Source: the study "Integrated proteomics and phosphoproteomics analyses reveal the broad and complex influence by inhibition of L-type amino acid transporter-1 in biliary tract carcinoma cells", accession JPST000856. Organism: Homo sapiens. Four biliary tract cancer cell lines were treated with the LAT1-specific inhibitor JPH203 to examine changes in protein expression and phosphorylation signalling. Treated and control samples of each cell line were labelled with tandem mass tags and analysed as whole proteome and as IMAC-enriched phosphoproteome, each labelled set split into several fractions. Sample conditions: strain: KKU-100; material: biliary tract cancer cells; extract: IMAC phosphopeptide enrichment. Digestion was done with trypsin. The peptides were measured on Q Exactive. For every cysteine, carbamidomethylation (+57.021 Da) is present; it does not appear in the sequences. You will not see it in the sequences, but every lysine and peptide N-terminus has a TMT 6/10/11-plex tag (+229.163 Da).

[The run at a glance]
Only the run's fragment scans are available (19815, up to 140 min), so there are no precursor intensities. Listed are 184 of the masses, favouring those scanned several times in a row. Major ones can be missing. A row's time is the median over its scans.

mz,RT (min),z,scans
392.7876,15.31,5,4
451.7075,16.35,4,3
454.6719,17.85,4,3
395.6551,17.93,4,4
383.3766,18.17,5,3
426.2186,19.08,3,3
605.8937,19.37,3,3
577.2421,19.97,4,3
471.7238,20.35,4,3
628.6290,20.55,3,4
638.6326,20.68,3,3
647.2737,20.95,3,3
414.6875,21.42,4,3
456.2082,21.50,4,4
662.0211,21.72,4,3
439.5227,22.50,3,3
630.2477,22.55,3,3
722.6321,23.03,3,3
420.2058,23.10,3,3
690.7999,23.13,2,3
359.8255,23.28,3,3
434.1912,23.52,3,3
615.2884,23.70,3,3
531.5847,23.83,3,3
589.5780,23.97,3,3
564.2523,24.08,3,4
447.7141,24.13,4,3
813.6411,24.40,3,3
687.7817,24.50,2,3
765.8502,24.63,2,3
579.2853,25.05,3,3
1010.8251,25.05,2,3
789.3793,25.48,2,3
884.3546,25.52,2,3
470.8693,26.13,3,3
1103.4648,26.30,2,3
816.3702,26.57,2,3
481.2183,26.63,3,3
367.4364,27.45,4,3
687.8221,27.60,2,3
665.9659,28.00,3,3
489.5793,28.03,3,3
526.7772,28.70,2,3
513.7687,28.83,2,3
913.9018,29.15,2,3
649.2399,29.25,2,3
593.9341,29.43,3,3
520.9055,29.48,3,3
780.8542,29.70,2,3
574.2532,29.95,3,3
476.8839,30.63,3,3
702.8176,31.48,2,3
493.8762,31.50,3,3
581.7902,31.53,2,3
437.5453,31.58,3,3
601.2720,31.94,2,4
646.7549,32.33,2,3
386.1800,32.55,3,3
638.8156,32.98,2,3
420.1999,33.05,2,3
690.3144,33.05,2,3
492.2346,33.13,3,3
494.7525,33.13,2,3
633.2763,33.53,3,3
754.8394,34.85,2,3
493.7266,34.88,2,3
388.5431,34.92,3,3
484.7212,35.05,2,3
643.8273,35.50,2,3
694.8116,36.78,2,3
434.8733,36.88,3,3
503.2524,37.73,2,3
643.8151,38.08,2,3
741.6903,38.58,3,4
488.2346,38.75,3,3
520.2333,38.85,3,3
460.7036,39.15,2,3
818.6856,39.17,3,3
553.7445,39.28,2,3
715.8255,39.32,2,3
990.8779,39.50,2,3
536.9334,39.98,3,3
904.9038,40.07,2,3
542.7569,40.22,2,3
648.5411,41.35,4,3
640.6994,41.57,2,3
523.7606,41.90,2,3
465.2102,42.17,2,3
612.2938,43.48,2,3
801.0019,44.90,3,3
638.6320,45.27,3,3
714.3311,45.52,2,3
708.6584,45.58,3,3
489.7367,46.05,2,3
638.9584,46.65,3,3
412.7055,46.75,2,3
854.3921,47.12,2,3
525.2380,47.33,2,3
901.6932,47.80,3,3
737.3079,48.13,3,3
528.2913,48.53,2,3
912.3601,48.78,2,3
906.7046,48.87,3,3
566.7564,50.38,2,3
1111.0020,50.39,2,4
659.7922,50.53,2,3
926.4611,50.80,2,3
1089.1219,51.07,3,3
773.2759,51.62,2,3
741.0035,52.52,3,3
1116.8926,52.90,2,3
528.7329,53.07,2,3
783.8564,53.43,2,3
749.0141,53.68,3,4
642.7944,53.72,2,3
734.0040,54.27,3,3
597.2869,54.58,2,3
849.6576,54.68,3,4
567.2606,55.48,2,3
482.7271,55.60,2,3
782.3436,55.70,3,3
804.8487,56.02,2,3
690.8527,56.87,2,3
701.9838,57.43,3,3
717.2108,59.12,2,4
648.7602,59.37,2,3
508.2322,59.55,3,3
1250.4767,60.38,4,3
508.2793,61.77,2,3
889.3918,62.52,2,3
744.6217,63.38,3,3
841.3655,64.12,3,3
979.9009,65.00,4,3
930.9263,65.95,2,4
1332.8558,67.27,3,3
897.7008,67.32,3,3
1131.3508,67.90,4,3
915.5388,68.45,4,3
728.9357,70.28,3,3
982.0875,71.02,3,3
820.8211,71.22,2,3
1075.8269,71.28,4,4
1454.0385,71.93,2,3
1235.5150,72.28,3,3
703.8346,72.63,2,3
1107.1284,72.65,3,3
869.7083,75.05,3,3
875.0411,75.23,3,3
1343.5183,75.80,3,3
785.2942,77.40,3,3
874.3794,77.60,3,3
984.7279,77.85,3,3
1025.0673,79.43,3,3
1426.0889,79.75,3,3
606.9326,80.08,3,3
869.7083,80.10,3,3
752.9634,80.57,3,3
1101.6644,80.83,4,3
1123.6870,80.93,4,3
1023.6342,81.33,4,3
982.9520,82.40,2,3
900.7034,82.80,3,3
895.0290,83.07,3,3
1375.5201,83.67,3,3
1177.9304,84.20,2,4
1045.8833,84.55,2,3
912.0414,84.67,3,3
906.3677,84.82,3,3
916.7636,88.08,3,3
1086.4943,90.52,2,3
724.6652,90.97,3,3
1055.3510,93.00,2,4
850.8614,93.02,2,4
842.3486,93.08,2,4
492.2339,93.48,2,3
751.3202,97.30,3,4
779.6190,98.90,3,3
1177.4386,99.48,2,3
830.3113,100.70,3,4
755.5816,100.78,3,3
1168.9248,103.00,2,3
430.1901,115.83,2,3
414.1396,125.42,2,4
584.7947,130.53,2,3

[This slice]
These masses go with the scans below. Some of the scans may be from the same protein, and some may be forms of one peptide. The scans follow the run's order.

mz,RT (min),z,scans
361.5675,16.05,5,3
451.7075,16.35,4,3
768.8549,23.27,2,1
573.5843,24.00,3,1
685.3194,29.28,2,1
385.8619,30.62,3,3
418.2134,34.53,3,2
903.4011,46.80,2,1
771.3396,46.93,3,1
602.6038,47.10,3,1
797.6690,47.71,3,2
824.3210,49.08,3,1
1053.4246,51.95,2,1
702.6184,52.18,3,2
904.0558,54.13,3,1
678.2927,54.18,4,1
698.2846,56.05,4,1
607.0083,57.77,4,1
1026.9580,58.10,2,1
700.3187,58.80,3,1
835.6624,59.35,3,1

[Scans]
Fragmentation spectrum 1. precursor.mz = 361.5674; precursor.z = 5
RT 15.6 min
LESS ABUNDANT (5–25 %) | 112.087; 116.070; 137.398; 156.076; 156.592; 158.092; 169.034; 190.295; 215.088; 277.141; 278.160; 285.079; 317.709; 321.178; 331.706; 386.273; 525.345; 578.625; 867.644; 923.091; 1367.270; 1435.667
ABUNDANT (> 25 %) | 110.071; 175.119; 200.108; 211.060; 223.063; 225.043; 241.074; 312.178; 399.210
Candidate peptides:
1. RRHES[Phospho]EEGDSHR, highly likely, 85%
Protein: Pre-mRNA 3'-end-processing factor FIP1 (FIP1L1, Q6UN15)
Fragment matches:
* 175.119 = y1
* 312.178 = y2
* 156.592 = y2^2
* 399.210 = y3
* 200.108 = y3^2
* 386.273 = b1
* 158.092 = y1-NH3
* 525.345 = b2-NH3
* 331.706 = b3-NH3^2
* 110.071 = imm. H
* 112.087 = imm. R-NH3

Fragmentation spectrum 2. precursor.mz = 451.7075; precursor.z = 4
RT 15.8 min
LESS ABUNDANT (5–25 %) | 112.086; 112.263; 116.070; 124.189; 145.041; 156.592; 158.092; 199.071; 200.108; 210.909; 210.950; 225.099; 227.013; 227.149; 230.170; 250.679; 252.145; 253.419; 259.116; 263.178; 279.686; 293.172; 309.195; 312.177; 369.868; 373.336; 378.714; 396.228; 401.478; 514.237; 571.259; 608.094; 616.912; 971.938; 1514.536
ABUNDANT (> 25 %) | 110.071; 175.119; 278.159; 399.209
Same neutral mass as scan 1, in a different charge state and at about the same time. The peaks in common include that scan's y1, y2, y2^2, y3 and y3^2.
Candidate peptides:
1. RRHES[Phospho]EEGDSHR, almost certain, 99%
Protein: Pre-mRNA 3'-end-processing factor FIP1 (FIP1L1, Q6UN15)
Fragment matches:
* 175.119 = y1
* 312.177 = y2
* 156.592 = y2^2
* 399.209 = y3
* 200.108 = y3^2
* 514.237 = y4
* 571.259 = y5
* 227.149 = b3^3
* 158.092 = y1-NH3
* 263.178 = b2-NH3^2
* 396.228 = b4-NH3^2
* 225.099 = internal-SH
* 110.071 = imm. H
* 112.086 = imm. R-NH3
* 230.170 = whole tag

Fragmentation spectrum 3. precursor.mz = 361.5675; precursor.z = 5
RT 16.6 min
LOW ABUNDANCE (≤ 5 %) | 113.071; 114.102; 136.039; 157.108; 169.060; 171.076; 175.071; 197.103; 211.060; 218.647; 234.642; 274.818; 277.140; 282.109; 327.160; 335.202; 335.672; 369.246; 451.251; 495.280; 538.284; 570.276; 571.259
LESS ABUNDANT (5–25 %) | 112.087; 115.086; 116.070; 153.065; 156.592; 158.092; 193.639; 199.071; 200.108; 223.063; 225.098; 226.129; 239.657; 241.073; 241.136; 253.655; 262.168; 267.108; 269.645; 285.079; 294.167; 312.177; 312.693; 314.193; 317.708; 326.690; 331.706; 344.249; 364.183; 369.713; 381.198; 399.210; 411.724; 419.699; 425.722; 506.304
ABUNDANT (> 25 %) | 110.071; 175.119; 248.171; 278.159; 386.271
Candidate peptides:
1. RHES[Phospho]EEGDSHRR, almost certain, 99%
Protein: Pre-mRNA 3'-end-processing factor FIP1 (FIP1L1, Q6UN15)
Fragment matches:
* 175.119 = y1
* 234.642 = y3^2
* 278.159 = y4^2
* 335.672 = y5^2
* 364.183 = y6^2
* 386.271 = b1
* 193.639 = b1^2
* 262.168 = b2^2
* 326.690 = b3^2
* 157.108 = y1-H2O
* 158.092 = y1-NH3
* 314.193 = y2-NH3
* 451.251 = y3-NH3
* 226.129 = y3-NH3^2
* 538.284 = y4-NH3
* 269.645 = y4-NH3^2
* 327.160 = y5-NH3^2
* 419.699 = y7-H2O^2
* 506.304 = b2-NH3
* 253.655 = b2-NH3^2
* 425.722 = b5-H3PO4^2
* 197.103 = internal-SH-CO
* 225.098 = internal-SH
* 267.108 = internal-HE
* 294.167 = internal-HR
* 381.198 = internal-SHR
* 110.071 = imm. H
* 112.087 = imm. R-NH3

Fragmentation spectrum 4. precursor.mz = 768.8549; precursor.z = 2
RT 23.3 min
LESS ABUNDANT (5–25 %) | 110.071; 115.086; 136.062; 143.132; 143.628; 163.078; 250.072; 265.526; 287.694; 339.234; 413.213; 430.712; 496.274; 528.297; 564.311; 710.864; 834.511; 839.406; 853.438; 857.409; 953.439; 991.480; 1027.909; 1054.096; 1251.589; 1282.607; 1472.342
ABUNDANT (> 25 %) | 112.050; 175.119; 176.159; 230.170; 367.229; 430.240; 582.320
Candidate peptides:
1. HTNPSSSS[Phospho]PGTR, more likely than not, 80%
2. HTNPSSS[Phospho]SPGTR, less likely, 5%
The peaks do not settle the modification site.
Protein: Transforming growth factor-beta receptor-associated protein 1 (TGFBRAP1, Q8WUH2)
Fragment matches, assuming the first:
* 175.119 = y1
* 430.240 = y4
* 367.229 = b1
* 582.320 = b3
* 853.438 = b6
* 413.213 = y4-NH3
* 857.409 = y9-H3PO4
* 564.311 = b3-H2O
* 339.234 = a1
* 110.071 = imm. H
* 230.170 = whole tag

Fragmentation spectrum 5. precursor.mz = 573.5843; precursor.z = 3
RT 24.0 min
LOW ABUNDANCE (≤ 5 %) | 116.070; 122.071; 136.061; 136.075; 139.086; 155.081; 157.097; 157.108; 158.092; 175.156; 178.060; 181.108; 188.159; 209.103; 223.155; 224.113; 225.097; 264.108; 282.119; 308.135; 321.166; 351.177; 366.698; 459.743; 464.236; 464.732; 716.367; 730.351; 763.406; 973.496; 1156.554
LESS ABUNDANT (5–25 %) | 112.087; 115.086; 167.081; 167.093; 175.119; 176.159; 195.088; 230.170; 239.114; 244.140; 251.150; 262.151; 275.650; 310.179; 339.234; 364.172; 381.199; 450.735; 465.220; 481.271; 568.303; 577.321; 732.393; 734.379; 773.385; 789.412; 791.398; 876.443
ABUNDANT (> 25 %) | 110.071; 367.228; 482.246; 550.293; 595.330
Candidate peptides:
1. HNS[Phospho]PSGHLTHS[Phospho]R, highly likely, 90%
2. HNS[Phospho]PSGHLT[Phospho]HSR, less likely, 10%
The peaks do not settle the modification site.
Protein: Testis-expressed protein 2 (TEX2, Q8IWB9)
Fragment matches, assuming the first:
* 175.119 = y1
* 367.228 = b1
* 481.271 = b2
* 157.108 = y1-H2O
* 158.092 = y1-NH3
* 244.140 = y2-H3PO4
* 381.199 = y3-H3PO4
* 482.246 = y4-H3PO4
* 595.330 = y5-H3PO4
* 732.393 = y6-H3PO4
* 366.698 = y6-H3PO4^2
* 789.412 = y7-H3PO4
* 876.443 = y8-H3PO4
* 973.496 = y9-H3PO4
* 464.236 = b2-NH3
* 550.293 = b3-H3PO4
* 275.650 = b3-H3PO4^2
* 734.379 = b5-H3PO4
* 791.398 = b6-H3PO4
* 464.732 = b7-H3PO4^2
* 339.234 = a1
* 167.093 = internal-GH-CO
* 195.088 = internal-GH
* 223.155 = internal-HL-CO
* 239.114 = internal-TH
* 251.150 = internal-HL
* 264.108 = internal-SGH-H2O
* 282.119 = internal-SGH
* 110.071 = imm. H
* 112.087 = imm. R-NH3
* 230.170 = whole tag

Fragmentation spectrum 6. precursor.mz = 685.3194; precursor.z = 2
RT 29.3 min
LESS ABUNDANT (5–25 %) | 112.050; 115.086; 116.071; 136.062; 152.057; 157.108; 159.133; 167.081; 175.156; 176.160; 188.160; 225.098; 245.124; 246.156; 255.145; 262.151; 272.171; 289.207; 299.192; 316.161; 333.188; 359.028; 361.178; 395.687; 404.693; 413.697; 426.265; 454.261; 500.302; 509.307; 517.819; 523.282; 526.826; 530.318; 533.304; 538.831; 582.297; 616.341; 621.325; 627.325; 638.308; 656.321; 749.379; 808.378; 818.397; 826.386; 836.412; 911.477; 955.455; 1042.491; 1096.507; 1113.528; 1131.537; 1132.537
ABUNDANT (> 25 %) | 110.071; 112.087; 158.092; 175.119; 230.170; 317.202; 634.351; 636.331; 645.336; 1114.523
Candidate peptides:
1. SHS[Phospho]DTSIASR, almost certain, 98%
Protein: Run domain Beclin-1-interacting and cysteine-rich domain-containing protein (RUBCN, Q92622)
Fragment matches:
* 175.119 = y1
* 262.151 = y2
* 333.188 = y3
* 533.304 = y5
* 634.351 = y6
* 749.379 = y7
* 317.202 = b1
* 454.261 = b2
* 157.108 = y1-H2O
* 158.092 = y1-NH3
* 245.124 = y2-NH3
* 316.161 = y3-NH3
* 616.341 = y6-H2O
* 818.397 = y8-H3PO4
* 955.455 = y9-H3PO4
* 523.282 = b3-H3PO4
* 638.308 = b4-H3PO4
* 826.386 = b6-H3PO4
* 413.697 = b6-H3PO4^2
* 289.207 = a1
* 426.265 = a2
* 636.331 = p-H3PO4^2
* 110.071 = imm. H
* 112.087 = imm. R-NH3
* 230.170 = whole tag

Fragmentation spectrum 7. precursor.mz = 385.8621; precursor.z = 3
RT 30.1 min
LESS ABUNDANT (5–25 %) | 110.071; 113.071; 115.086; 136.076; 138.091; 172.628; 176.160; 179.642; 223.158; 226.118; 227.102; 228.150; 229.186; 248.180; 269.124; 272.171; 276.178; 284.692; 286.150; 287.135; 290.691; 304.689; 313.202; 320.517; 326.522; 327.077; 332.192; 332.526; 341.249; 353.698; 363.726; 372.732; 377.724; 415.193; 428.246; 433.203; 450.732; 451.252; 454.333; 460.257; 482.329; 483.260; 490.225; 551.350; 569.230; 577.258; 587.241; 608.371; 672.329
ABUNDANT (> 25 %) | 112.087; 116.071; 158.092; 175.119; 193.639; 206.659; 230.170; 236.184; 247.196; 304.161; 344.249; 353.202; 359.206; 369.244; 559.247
Candidate peptides:
1. RLS[Phospho]GEER, almost certain, 99%
Protein: M-phase phosphoprotein 8 (MPHOSPH8, Q99549)
Fragment matches:
* 175.119 = y1
* 304.161 = y2
* 433.203 = y3
* 490.225 = y4
* 193.639 = b1^2
* 158.092 = y1-NH3
* 286.150 = y2-H2O
* 287.135 = y2-NH3
* 415.193 = y3-H2O
* 559.247 = y5-H3PO4
* 672.329 = y6-H3PO4
* 482.329 = b2-NH3
* 284.692 = b3-H3PO4^2
* 313.202 = b4-H3PO4^2
* 377.724 = b5-H3PO4^2
* 353.202 = p-H3PO4^3
* 112.087 = imm. R-NH3
* 230.170 = whole tag

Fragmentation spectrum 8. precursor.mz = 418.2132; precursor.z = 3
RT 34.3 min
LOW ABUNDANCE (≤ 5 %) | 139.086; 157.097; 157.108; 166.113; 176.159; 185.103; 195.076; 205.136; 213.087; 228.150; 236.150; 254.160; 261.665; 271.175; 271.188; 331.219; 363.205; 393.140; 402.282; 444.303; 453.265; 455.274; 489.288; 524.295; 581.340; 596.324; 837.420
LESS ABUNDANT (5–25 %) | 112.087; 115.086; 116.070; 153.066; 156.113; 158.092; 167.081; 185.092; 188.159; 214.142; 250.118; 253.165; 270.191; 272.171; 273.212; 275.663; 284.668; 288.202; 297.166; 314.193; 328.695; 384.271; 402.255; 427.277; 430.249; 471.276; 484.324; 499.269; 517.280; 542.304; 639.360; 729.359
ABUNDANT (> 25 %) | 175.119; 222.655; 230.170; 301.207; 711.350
Candidate peptides:
1. AES[Phospho]PDLRR, almost certain, 99%
Protein: Pre-mRNA 3'-end-processing factor FIP1 (FIP1L1, Q6UN15)
Fragment matches:
* 175.119 = y1
* 331.219 = y2
* 166.113 = y2^2
* 444.303 = y3
* 222.655 = y3^2
* 328.695 = y5^2
* 301.207 = b1
* 430.249 = b2
* 157.108 = y1-H2O
* 158.092 = y1-NH3
* 314.193 = y2-NH3
* 427.277 = y3-NH3
* 214.142 = y3-NH3^2
* 542.304 = y4-NH3
* 639.360 = y5-NH3
* 363.205 = y6-H3PO4^2
* 499.269 = b3-H3PO4
* 596.324 = b4-H3PO4
* 711.350 = b5-H3PO4
* 273.212 = a1
* 402.255 = a2
* 185.092 = internal-PD-CO
* 213.087 = internal-PD
* 270.191 = internal-LR
* 112.087 = imm. R-NH3
* 230.170 = whole tag

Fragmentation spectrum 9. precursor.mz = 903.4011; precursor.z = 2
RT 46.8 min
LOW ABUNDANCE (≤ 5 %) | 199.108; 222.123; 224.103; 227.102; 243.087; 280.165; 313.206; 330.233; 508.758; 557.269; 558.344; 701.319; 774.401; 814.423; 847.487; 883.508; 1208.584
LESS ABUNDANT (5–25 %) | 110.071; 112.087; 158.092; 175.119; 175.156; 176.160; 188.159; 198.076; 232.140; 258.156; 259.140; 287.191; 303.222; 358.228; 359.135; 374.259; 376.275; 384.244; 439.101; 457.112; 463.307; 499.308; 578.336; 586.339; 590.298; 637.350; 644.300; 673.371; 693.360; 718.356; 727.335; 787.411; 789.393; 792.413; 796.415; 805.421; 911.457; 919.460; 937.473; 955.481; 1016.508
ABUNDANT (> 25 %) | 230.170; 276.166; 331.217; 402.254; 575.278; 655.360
Candidate peptides:
1. TAPSSPLT[Phospho]S[Phospho]PSDTR, about even, 50%
2. TAPSS[Phospho]PLTS[Phospho]PSDTR, about even, 45%
The peaks do not settle the modification site.
Protein: Testis-expressed protein 2 (TEX2, Q8IWB9)
Fragment matches, assuming the first:
* 175.119 = y1
* 276.166 = y2
* 575.278 = y5
* 331.217 = b1
* 402.254 = b2
* 499.308 = b3
* 586.339 = b4
* 673.371 = b5
* 883.508 = b7
* 158.092 = y1-NH3
* 258.156 = y2-H2O
* 259.140 = y2-NH3
* 557.269 = y5-H2O
* 644.300 = y6-H3PO4
* 384.244 = b2-H2O
* 655.360 = b5-H2O
* 303.222 = a1
* 374.259 = a2
* 558.344 = a4
* 112.087 = imm. R-NH3
* 230.170 = whole tag

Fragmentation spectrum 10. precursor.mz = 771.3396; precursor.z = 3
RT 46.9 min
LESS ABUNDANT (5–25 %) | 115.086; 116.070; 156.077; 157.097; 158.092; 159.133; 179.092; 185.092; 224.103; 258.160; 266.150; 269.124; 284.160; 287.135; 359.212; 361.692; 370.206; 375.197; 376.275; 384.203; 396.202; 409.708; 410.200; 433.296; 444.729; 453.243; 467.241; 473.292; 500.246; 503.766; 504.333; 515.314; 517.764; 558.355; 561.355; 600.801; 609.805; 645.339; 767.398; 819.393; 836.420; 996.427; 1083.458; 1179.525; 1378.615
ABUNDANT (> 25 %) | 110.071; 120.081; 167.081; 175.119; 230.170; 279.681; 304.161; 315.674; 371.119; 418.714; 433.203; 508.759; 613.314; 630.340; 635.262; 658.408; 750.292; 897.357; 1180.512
Candidate peptides:
1. ERDHSPT[Phospho]PSVFN[Deamidated]SDEER, highly likely, 90%
Protein: Pre-mRNA 3'-end-processing factor FIP1 (FIP1L1, Q6UN15)
Fragment matches:
* 175.119 = y1
* 304.161 = y2
* 433.203 = y3
* 635.262 = y5
* 750.292 = y6
* 897.357 = y7
* 996.427 = y8
* 1083.458 = y9
* 1180.512 = y10
* 359.212 = b1
* 515.314 = b2
* 258.160 = b2^2
* 630.340 = b3
* 315.674 = b3^2
* 767.398 = b4
* 384.203 = b4^2
* 158.092 = y1-NH3
* 287.135 = y2-NH3
* 613.314 = b3-NH3
* 375.197 = b4-H2O^2
* 836.420 = b5-H2O
* 418.714 = b5-H2O^2
* 467.241 = b6-H2O^2
* 517.764 = b7-H3PO4^2
* 609.805 = b9-H3PO4^2
* 157.097 = internal-SP-CO
* 167.081 = internal-SP-H2O
* 185.092 = internal-SP
* 266.150 = internal-PSV-H2O
* 284.160 = internal-PSV
* 110.071 = imm. H
* 120.081 = imm. F
* 230.170 = whole tag

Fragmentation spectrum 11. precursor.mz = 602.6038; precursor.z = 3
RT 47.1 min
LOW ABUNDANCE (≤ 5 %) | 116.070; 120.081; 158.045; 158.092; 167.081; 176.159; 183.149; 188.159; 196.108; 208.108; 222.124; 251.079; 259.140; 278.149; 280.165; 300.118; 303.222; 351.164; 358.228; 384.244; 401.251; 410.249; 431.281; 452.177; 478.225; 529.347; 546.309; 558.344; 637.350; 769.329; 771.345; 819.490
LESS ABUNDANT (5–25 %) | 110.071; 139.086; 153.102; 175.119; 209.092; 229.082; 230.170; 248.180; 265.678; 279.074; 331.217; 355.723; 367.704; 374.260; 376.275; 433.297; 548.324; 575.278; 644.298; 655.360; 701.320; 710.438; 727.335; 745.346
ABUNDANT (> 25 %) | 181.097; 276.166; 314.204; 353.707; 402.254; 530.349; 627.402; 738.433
Candidate peptides:
1. TAPSS[Phospho]PLTS[Phospho]PSDTR, more likely than not, 75%
2. TAPS[Phospho]SPLTS[Phospho]PSDTR, less likely, 20%
The peaks do not settle the modification site.
Protein: Testis-expressed protein 2 (TEX2, Q8IWB9)
Fragment matches, assuming the first:
* 175.119 = y1
* 276.166 = y2
* 478.225 = y4
* 575.278 = y5
* 331.217 = b1
* 402.254 = b2
* 158.092 = y1-NH3
* 259.140 = y2-NH3
* 644.298 = y6-H3PO4
* 745.346 = y7-H3PO4
* 384.244 = b2-H2O
* 655.360 = b5-H3PO4
* 303.222 = a1
* 374.260 = a2
* 300.118 = internal-PSD
* 230.170 = whole tag

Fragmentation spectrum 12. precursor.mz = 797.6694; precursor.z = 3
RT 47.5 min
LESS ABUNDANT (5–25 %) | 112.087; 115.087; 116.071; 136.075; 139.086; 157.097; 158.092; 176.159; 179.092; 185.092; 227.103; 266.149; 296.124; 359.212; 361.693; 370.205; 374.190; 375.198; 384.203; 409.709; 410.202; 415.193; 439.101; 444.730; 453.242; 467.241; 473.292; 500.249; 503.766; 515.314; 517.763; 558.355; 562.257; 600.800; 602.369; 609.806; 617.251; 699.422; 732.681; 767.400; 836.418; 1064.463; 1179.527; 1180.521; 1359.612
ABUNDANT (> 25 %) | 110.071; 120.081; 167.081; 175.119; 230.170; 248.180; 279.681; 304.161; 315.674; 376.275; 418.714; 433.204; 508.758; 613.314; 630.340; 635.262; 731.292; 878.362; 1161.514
Relative to scan 10, this peptide measures about 78.99 Da heavier. Recurring here: that scan's b2, b3, b3^2, b4, b4^2, y1, y2 and y3.
Candidate peptides:
1. ERDHS[Phospho]PTPSVFNS[Phospho]DEER, almost certain, 99%
Protein: Pre-mRNA 3'-end-processing factor FIP1 (FIP1L1, Q6UN15)
Fragment matches:
* 175.119 = y1
* 304.161 = y2
* 433.204 = y3
* 359.212 = b1
* 515.314 = b2
* 630.340 = b3
* 315.674 = b3^2
* 767.400 = b4
* 384.203 = b4^2
* 158.092 = y1-NH3
* 415.193 = y3-H2O
* 617.251 = y5-H3PO4
* 731.292 = y6-H3PO4
* 878.362 = y7-H3PO4
* 1064.463 = y9-H3PO4
* 1161.514 = y10-H3PO4
* 1359.612 = y12-H3PO4
* 613.314 = b3-NH3
* 375.198 = b4-H2O^2
* 836.418 = b5-H3PO4
* 418.714 = b5-H3PO4^2
* 467.241 = b6-H3PO4^2
* 517.763 = b7-H3PO4^2
* 609.806 = b9-H3PO4^2
* 157.097 = internal-PS-CO
* 167.081 = internal-PS-H2O
* 185.092 = internal-PS
* 110.071 = imm. H
* 112.087 = imm. R-NH3
* 120.081 = imm. F
* 230.170 = whole tag

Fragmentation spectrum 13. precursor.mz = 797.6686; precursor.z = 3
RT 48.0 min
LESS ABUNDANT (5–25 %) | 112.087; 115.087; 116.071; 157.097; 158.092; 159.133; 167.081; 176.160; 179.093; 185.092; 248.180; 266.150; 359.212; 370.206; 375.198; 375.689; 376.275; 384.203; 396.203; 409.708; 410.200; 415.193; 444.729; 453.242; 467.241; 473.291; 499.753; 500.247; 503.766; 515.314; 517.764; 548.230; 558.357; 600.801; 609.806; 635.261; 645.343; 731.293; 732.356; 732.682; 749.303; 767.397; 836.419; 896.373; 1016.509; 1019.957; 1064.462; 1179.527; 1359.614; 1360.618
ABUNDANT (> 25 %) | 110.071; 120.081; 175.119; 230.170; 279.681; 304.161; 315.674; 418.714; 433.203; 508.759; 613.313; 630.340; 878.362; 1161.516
Same precursor as scan 12. The peaks in common include scan 12's b2, b3, b3^2, b4, b4^2, y1, y2 and y3.
Candidate peptides:
1. ERDHS[Phospho]PTPSVFNS[Phospho]DEER, about even, 50%
2. ERDHS[Phospho]PTPS[Phospho]VFNSDEER, about even, 45%
The peaks do not settle the modification site.
Protein: Pre-mRNA 3'-end-processing factor FIP1 (FIP1L1, Q6UN15)
Fragment matches, assuming the first:
* 175.119 = y1
* 304.161 = y2
* 433.203 = y3
* 548.230 = y4
* 359.212 = b1
* 515.314 = b2
* 630.340 = b3
* 315.674 = b3^2
* 767.397 = b4
* 384.203 = b4^2
* 158.092 = y1-NH3
* 415.193 = y3-H2O
* 731.293 = y6-H3PO4
* 878.362 = y7-H3PO4
* 1064.462 = y9-H3PO4
* 1161.516 = y10-H3PO4
* 1359.614 = y12-H3PO4
* 613.313 = b3-NH3
* 375.198 = b4-H2O^2
* 375.689 = b4-NH3^2
* 836.419 = b5-H3PO4
* 418.714 = b5-H3PO4^2
* 467.241 = b6-H3PO4^2
* 517.764 = b7-H3PO4^2
* 609.806 = b9-H3PO4^2
* 157.097 = internal-PS-CO
* 167.081 = internal-PS-H2O
* 185.092 = internal-PS
* 110.071 = imm. H
* 112.087 = imm. R-NH3
* 120.081 = imm. F
* 230.170 = whole tag
* 1360.618 = y12-H3PO4 13C

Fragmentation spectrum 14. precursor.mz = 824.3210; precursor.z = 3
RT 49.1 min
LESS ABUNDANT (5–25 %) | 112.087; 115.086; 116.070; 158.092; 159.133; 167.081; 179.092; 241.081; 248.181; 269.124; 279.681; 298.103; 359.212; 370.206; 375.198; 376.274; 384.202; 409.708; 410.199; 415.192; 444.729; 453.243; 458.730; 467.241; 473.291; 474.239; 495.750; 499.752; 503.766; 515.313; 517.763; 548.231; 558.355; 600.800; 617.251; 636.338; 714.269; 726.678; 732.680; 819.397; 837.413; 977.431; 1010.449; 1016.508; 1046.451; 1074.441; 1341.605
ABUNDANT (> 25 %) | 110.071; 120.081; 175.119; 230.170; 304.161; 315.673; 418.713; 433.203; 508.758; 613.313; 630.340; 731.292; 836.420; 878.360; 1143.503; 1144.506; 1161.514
Compared with scan 12, the neutral mass is about 79.95 Da heavier. Recurring here: scan 12's b1, b2, b3, b3^2, b4^2, y1, y2 and y3.
Candidate peptides:
1. ERDHS[Phospho]PT[Phospho]PSVFNS[Phospho]DEER, about even, 55%
2. ERDHS[Phospho]PTPS[Phospho]VFNS[Phospho]DEER, about even, 45%
The peaks do not settle the modification site.
Protein: Pre-mRNA 3'-end-processing factor FIP1 (FIP1L1, Q6UN15)
Fragment matches, assuming the first:
* 175.119 = y1
* 304.161 = y2
* 433.203 = y3
* 548.231 = y4
* 359.212 = b1
* 515.313 = b2
* 630.340 = b3
* 315.673 = b3^2
* 384.202 = b4^2
* 158.092 = y1-NH3
* 415.192 = y3-H2O
* 617.251 = y5-H3PO4
* 731.292 = y6-H3PO4
* 878.360 = y7-H3PO4
* 977.431 = y8-H3PO4
* 1161.514 = y10-H3PO4
* 613.313 = b3-NH3
* 375.198 = b4-H2O^2
* 836.420 = b5-H3PO4
* 418.713 = b5-H3PO4^2
* 467.241 = b6-H3PO4^2
* 110.071 = imm. H
* 112.087 = imm. R-NH3
* 120.081 = imm. F
* 230.170 = whole tag

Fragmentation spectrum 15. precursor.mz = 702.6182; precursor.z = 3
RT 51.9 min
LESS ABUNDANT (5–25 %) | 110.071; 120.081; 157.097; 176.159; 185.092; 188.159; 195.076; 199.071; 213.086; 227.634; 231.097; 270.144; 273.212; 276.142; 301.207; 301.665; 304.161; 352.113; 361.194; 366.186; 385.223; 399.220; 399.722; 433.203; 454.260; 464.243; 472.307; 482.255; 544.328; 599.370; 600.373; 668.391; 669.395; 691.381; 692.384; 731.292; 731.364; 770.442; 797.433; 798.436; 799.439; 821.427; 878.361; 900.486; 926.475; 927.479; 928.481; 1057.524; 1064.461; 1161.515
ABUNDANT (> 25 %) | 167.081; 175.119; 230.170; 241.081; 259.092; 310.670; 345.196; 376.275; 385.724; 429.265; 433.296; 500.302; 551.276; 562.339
Relative to scan 12, the neutral mass is about 285.15 Da lighter. Shared peaks include scan 12's y1, y2 and y3. Shifted by that mass: scan 12's b4 to 482.255 (b2 here).
Candidate peptides:
1. DHS[Phospho]PTPSVFNS[Phospho]DEER, highly likely, 95%
Protein: Pre-mRNA 3'-end-processing factor FIP1 (FIP1L1, Q6UN15)
Fragment matches:
* 175.119 = y1
* 304.161 = y2
* 433.203 = y3
* 345.196 = b1
* 482.255 = b2
* 731.292 = y6-H3PO4
* 878.361 = y7-H3PO4
* 1064.461 = y9-H3PO4
* 1161.515 = y10-H3PO4
* 464.243 = b2-H2O
* 551.276 = b3-H3PO4
* 276.142 = b3-H3PO4^2
* 454.260 = a2
* 110.071 = imm. H
* 120.081 = imm. F
* 230.170 = whole tag

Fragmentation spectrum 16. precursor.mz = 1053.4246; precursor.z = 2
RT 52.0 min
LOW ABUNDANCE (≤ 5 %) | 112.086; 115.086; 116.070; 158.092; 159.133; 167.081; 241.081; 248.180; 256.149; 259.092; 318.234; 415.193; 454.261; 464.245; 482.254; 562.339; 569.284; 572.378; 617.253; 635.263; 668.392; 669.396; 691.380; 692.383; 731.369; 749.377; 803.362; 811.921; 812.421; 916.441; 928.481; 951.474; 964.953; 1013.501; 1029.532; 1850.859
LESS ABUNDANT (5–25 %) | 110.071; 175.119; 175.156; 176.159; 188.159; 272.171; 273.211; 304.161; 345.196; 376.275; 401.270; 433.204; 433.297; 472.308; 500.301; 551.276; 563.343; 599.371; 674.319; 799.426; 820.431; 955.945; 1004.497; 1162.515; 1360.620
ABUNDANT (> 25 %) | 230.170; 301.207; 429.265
The same neutral mass as scan 15, in a different charge state and at about the same time. A modification may sit on another residue here, which would move the fragments between the two sites. The peaks in common include scan 15's b1, b2, y1, y2 and y3.
Candidate peptides:
1. DHSPT[Phospho]PS[Phospho]VFNSDEER, about even, 55%
2. DHSPT[Phospho]PSVFNS[Phospho]DEER, less likely, 20%
3. DHS[Phospho]PTPS[Phospho]VFNSDEER, less likely, 15%
4. DHSPTPS[Phospho]VFNS[Phospho]DEER, less likely, 5%
The peaks do not settle the modification site.
Protein: Pre-mRNA 3'-end-processing factor FIP1 (FIP1L1, Q6UN15)
Fragment matches, assuming the first:
* 175.119 = y1
* 304.161 = y2
* 433.204 = y3
* 635.263 = y5
* 345.196 = b1
* 482.254 = b2
* 569.284 = b3
* 158.092 = y1-NH3
* 415.193 = y3-H2O
* 617.253 = y5-H2O
* 464.245 = b2-H2O
* 551.276 = b3-H2O
* 749.377 = b5-H3PO4
* 454.261 = a2
* 110.071 = imm. H
* 112.086 = imm. R-NH3
* 230.170 = whole tag

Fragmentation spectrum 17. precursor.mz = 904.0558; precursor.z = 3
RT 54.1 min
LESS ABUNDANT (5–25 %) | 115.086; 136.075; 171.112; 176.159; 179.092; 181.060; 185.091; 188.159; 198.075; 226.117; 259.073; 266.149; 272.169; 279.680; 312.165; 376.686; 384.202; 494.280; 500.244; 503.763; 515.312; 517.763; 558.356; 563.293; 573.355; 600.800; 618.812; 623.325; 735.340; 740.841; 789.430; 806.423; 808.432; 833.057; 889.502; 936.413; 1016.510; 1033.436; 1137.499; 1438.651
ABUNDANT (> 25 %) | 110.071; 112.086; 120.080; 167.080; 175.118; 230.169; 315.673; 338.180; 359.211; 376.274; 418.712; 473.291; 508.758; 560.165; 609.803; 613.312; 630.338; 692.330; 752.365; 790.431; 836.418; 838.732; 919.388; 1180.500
Against scan 12, this peptide measures about 319.16 Da heavier. Recurring here: scan 12's b1, b2, b3, b3^2, b4^2 and y1. Moved by the same mass: scan 12's y2 to 623.325 (y4 here), y3 to 752.365 (y5 here).
Candidate peptides:
1. ERDHS[Phospho]PTPSVFNS[Phospho]DEERYR, more likely than not, 75%
2. ERDHS[Phospho]PTPS[Phospho]VFNSDEERYR, less likely, 15%
The peaks do not settle the modification site.
Protein: Pre-mRNA 3'-end-processing factor FIP1 (FIP1L1, Q6UN15)
Fragment matches, assuming the first:
* 175.118 = y1
* 338.180 = y2
* 494.280 = y3
* 623.325 = y4
* 312.165 = y4^2
* 752.365 = y5
* 376.686 = y5^2
* 359.211 = b1
* 515.312 = b2
* 630.338 = b3
* 315.673 = b3^2
* 384.202 = b4^2
* 735.340 = y5-NH3
* 936.413 = y7-H3PO4
* 740.841 = y12-H3PO4^2
* 613.312 = b3-NH3
* 836.418 = b5-H3PO4
* 418.712 = b5-H3PO4^2
* 517.763 = b7-H3PO4^2
* 609.803 = b9-H3PO4^2
* 167.080 = internal-PS-H2O
* 185.091 = internal-PS
* 110.071 = imm. H
* 112.086 = imm. R-NH3
* 120.080 = imm. F
* 136.075 = imm. Y
* 230.169 = whole tag

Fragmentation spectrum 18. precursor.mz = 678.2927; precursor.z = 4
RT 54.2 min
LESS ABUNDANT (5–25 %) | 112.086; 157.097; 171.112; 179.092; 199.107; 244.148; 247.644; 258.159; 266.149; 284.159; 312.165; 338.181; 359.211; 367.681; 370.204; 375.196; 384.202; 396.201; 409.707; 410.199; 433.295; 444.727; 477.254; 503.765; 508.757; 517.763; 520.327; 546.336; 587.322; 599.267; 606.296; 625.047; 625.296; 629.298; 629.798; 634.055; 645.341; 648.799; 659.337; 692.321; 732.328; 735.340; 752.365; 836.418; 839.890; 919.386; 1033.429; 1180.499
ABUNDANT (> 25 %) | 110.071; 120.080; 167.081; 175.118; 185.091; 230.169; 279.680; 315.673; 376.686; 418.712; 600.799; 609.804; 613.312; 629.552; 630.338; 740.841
Relative to scan 12, this peptide measures about 319.16 Da heavier. Recurring here: that scan's b1, b3, b3^2, b4^2 and y1. Shifted by that mass: that scan's y3 to 752.365 (y5 here).
Candidate peptides:
1. ERDHS[Phospho]PTPSVFNS[Phospho]DEERYR, highly likely, 95%
Protein: Pre-mRNA 3'-end-processing factor FIP1 (FIP1L1, Q6UN15)
Fragment matches:
* 175.118 = y1
* 338.181 = y2
* 247.644 = y3^2
* 312.165 = y4^2
* 752.365 = y5
* 376.686 = y5^2
* 359.211 = b1
* 258.159 = b2^2
* 630.338 = b3
* 315.673 = b3^2
* 384.202 = b4^2
* 477.254 = y3-NH3
* 606.296 = y4-NH3
* 735.340 = y5-NH3
* 367.681 = y5-H2O^2
* 599.267 = y9-H3PO4^2
* 648.799 = y10-H3PO4^2
* 692.321 = y11-H3PO4^2
* 740.841 = y12-H3PO4^2
* 839.890 = y14-H3PO4^2
* 613.312 = b3-NH3
* 375.196 = b4-H2O^2
* 836.418 = b5-H3PO4
* 418.712 = b5-H3PO4^2
* 517.763 = b7-H3PO4^2
* 609.804 = b9-H3PO4^2
* 659.337 = b10-H3PO4^2
* 157.097 = internal-PS-CO
* 167.081 = internal-PS-H2O
* 171.112 = internal-PT-CO
* 185.091 = internal-PS
* 199.107 = internal-PT
* 266.149 = internal-PSV-H2O
* 284.159 = internal-PSV
* 110.071 = imm. H
* 112.086 = imm. R-NH3
* 120.080 = imm. F
* 230.169 = whole tag

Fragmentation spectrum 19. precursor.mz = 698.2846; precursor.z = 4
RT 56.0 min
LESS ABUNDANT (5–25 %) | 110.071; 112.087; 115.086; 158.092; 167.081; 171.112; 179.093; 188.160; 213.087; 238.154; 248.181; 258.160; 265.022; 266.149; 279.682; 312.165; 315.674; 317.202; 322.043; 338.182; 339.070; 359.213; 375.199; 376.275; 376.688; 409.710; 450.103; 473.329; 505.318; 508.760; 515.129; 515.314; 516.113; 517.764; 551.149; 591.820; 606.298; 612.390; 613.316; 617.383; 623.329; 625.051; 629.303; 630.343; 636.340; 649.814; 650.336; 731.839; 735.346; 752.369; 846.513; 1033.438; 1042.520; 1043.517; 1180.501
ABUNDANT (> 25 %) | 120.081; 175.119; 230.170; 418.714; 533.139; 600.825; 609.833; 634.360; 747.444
Candidate peptides:
1. ERDHS[Phospho]PTPS[Phospho]VFNS[Phospho]DEERYR, about even, 50%
2. ERDHS[Phospho]PT[Phospho]PS[Phospho]VFNSDEERYR, less likely, 20%
3. ERDHS[Phospho]PT[Phospho]PSVFNS[Phospho]DEERYR, less likely, 15%
The peaks do not settle the modification site.
Protein: Pre-mRNA 3'-end-processing factor FIP1 (FIP1L1, Q6UN15)
Fragment matches, assuming the first:
* 175.119 = y1
* 338.182 = y2
* 623.329 = y4
* 312.165 = y4^2
* 752.369 = y5
* 376.688 = y5^2
* 359.213 = b1
* 515.314 = b2
* 258.160 = b2^2
* 630.343 = b3
* 315.674 = b3^2
* 158.092 = y1-NH3
* 606.298 = y4-NH3
* 735.346 = y5-NH3
* 613.316 = b3-NH3
* 375.199 = b4-H2O^2
* 418.714 = b5-H3PO4^2
* 517.764 = b7-H3PO4^2
* 110.071 = imm. H
* 112.087 = imm. R-NH3
* 120.081 = imm. F
* 230.170 = whole tag

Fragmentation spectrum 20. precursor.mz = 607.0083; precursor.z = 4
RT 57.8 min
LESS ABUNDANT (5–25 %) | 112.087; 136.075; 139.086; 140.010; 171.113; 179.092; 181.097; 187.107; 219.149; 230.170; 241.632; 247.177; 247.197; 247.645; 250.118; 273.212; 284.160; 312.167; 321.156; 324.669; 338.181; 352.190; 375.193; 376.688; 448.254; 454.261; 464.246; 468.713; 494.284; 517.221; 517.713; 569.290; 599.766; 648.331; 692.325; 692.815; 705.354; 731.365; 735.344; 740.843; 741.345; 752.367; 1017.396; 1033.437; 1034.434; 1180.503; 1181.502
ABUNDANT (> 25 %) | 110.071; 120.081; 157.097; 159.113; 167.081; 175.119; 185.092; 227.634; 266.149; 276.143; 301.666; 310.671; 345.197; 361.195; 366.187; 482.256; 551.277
Against scan 18, the neutral mass is about 285.14 Da lighter. The peaks in common include scan 18's y1, y2, y3^2, y4^2, y5 and y5^2. Shifted by that mass, divided by the ion's charge: scan 18's b3 to 345.197 (b1 here), b4^2 to 241.632 (b2^2 here).
Candidate peptides:
1. DHS[Phospho]PTPSVFNS[Phospho]DEERYR, more likely than not, 75%
2. DHS[Phospho]PTPS[Phospho]VFNSDEERYR, less likely, 10%
3. DHSPT[Phospho]PSVFNS[Phospho]DEERYR, less likely, 10%
The peaks do not settle the modification site.
Protein: Pre-mRNA 3'-end-processing factor FIP1 (FIP1L1, Q6UN15)
Fragment matches, assuming the first:
* 175.119 = y1
* 338.181 = y2
* 494.284 = y3
* 247.645 = y3^2
* 312.167 = y4^2
* 752.367 = y5
* 376.688 = y5^2
* 345.197 = b1
* 482.256 = b2
* 241.632 = b2^2
* 321.156 = y2-NH3
* 735.344 = y5-NH3
* 468.713 = y7-H3PO4^2
* 740.843 = y12-H3PO4^2
* 464.246 = b2-H2O
* 551.277 = b3-H3PO4
* 276.143 = b3-H3PO4^2
* 648.331 = b4-H3PO4
* 324.669 = b4-H3PO4^2
* 375.193 = b5-H3PO4^2
* 454.261 = a2
* 157.097 = internal-PS-CO
* 159.113 = internal-SV-CO
* 167.081 = internal-PS-H2O
* 185.092 = internal-PS
* 187.107 = internal-SV
* 266.149 = internal-PSV-H2O
* 284.160 = internal-PSV
* 110.071 = imm. H
* 112.087 = imm. R-NH3
* 120.081 = imm. F
* 136.075 = imm. Y
* 230.170 = whole tag
* 741.345 = y12-H3PO4^2 13C

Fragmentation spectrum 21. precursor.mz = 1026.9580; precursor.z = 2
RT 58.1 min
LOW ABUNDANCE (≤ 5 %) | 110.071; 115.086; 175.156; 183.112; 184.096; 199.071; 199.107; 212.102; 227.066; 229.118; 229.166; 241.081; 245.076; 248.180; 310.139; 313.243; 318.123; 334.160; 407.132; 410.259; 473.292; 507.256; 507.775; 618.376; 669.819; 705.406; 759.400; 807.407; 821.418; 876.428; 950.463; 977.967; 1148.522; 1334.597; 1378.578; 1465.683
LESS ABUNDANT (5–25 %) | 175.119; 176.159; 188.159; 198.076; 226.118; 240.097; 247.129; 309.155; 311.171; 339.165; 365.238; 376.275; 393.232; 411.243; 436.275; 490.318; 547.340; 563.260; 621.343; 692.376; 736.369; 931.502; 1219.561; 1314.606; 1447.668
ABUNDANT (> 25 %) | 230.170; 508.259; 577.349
Candidate peptides:
1. YNLDAS[Phospho]EEEDSNK picked at isotope +1, highly likely, 90%
Protein: Zinc finger Ran-binding domain-containing protein 2 (ZRANB2, O95218)
Fragment matches:
* 376.275 = y1
* 490.318 = y2
* 577.349 = y3
* 692.376 = y4
* 821.418 = y5
* 950.463 = y6
* 393.232 = b1
* 473.292 = y2-NH3
* 1148.522 = y8-H3PO4
* 1219.561 = y9-H3PO4
* 1334.597 = y10-H3PO4
* 1447.668 = y11-H3PO4
* 365.238 = a1
* 230.170 = whole tag

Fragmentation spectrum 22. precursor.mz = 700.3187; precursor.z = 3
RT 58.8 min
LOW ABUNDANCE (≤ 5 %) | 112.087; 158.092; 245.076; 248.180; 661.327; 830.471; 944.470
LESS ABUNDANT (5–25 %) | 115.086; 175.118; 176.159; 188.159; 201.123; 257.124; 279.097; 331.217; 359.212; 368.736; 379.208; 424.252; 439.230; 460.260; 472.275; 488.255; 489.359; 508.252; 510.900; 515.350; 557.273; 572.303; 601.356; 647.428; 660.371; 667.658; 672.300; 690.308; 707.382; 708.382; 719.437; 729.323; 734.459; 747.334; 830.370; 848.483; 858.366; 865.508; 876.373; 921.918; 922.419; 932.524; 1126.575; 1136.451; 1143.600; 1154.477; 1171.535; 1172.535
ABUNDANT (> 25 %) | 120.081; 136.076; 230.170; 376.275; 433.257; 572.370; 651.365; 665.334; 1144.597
Candidate peptides:
1. EES[Phospho]DGEYDEFGRK, almost certain, 99%
Protein: Zinc finger Ran-binding domain-containing protein 2 (ZRANB2, O95218)
Fragment matches:
* 376.275 = y1
* 368.736 = y4^2
* 865.508 = y5
* 433.257 = y5^2
* 1143.600 = y7
* 572.303 = y7^2
* 665.334 = y9^2
* 359.212 = b1
* 488.255 = b2
* 515.350 = y2-NH3
* 572.370 = y3-NH3
* 719.437 = y4-NH3
* 848.483 = y5-NH3
* 424.252 = y5-H2O^2
* 1126.575 = y7-NH3
* 557.273 = b3-H3PO4
* 672.300 = b4-H3PO4
* 729.323 = b5-H3PO4
* 858.366 = b6-H3PO4
* 1136.451 = b8-H3PO4
* 331.217 = a1
* 460.260 = a2
* 667.658 = p-H3PO4^3
* 245.076 = internal-DE
* 279.097 = internal-YD
* 112.087 = imm. R-NH3
* 120.081 = imm. F
* 136.076 = imm. Y
* 230.170 = whole tag

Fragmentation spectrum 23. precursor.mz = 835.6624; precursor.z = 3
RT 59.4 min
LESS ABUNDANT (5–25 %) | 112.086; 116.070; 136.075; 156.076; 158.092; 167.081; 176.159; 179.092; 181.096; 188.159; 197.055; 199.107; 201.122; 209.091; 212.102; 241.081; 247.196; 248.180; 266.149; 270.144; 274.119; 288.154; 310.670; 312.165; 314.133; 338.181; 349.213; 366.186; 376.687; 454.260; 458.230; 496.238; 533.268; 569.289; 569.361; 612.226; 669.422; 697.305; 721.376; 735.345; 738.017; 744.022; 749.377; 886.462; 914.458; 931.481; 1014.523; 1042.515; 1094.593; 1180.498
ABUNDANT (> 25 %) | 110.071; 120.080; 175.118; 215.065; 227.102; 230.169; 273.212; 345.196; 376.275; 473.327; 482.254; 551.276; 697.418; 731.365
Compared with scan 18, the neutral mass is about 205.18 Da lighter. Recurring here: that scan's y1, y2, y4^2 and y5^2.
Candidate peptides:
1. DHSPT[Phospho]PS[Phospho]VFNS[Phospho]DEERYR, more likely than not, 65%
2. DHS[Phospho]PTPS[Phospho]VFNS[Phospho]DEERYR, less likely, 15%
The peaks do not settle the modification site.
Protein: Pre-mRNA 3'-end-processing factor FIP1 (FIP1L1, Q6UN15)
Fragment matches, assuming the first:
* 175.118 = y1
* 338.181 = y2
* 312.165 = y4^2
* 376.687 = y5^2
* 345.196 = b1
* 482.254 = b2
* 569.289 = b3
* 158.092 = y1-NH3
* 735.345 = y5-NH3
* 551.276 = b3-H2O
* 749.377 = b5-H3PO4
* 454.260 = a2
* 110.071 = imm. H
* 112.086 = imm. R-NH3
* 120.080 = imm. F
* 136.075 = imm. Y
* 230.169 = whole tag

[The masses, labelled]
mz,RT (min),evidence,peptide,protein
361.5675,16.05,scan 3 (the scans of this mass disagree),RHES[Phospho]EEGDSHRR,FIP1L1
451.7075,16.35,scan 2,RRHES[Phospho]EEGDSHR,FIP1L1
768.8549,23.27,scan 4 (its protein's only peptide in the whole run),HTNPSSSS[Phospho]PGTR (site uncertain),TGFBRAP1 (rests on one peptide)
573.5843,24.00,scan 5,HNS[Phospho]PSGHLTHS[Phospho]R (site uncertain),TEX2
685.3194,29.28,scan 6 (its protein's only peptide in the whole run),SHS[Phospho]DTSIASR,RUBCN (rests on one peptide)
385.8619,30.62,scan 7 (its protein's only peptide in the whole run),RLS[Phospho]GEER,MPHOSPH8 (rests on one peptide)
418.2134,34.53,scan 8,AES[Phospho]PDLRR,FIP1L1
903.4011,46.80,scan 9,TAPSSPLT[Phospho]S[Phospho]PSDTR (site uncertain),TEX2
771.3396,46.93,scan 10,ERDHSPT[Phospho]PSVFN[Deamidated]SDEER,FIP1L1
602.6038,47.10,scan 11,TAPSS[Phospho]PLTS[Phospho]PSDTR (site uncertain),TEX2
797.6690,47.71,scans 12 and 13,ERDHS[Phospho]PTPSVFNS[Phospho]DEER,FIP1L1
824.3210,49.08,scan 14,ERDHS[Phospho]PT[Phospho]PSVFNS[Phospho]DEER (site uncertain),FIP1L1
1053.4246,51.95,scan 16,DHSPT[Phospho]PS[Phospho]VFNSDEER (site uncertain),FIP1L1
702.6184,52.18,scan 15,DHS[Phospho]PTPSVFNS[Phospho]DEER,FIP1L1
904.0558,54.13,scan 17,ERDHS[Phospho]PTPSVFNS[Phospho]DEERYR (site uncertain),FIP1L1
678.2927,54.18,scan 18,ERDHS[Phospho]PTPSVFNS[Phospho]DEERYR,FIP1L1
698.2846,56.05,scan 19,ERDHS[Phospho]PTPS[Phospho]VFNS[Phospho]DEERYR (site uncertain),FIP1L1
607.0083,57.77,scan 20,DHS[Phospho]PTPSVFNS[Phospho]DEERYR (site uncertain),FIP1L1
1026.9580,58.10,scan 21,YNLDAS[Phospho]EEEDSNK picked at isotope +1,ZRANB2
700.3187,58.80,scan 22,EES[Phospho]DGEYDEFGRK,ZRANB2
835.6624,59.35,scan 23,DHSPT[Phospho]PS[Phospho]VFNS[Phospho]DEERYR (site uncertain),FIP1L1

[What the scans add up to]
- Scans 1, 2, 3, 8, 10, 12, 13, 14, 15, 16, 17, 18, 19, 20 and 23: 7 peptides of Pre-mRNA 3'-end-processing factor FIP1 (FIP1L1, Q6UN15). These scans cover residues 302-309, 488-506 and 550-562 of its 594 residues.
- Scans 5, 9 and 11: 2 peptides of Testis-expressed protein 2 (TEX2, Q8IWB9). These scans cover residues 262-275 and 734-745 of its 1127 residues.
- Scans 21 and 22: 2 peptides of Zinc finger Ran-binding domain-containing protein 2 (ZRANB2, O95218). These scans cover residues 118-130 and 183-195 of its 330 residues.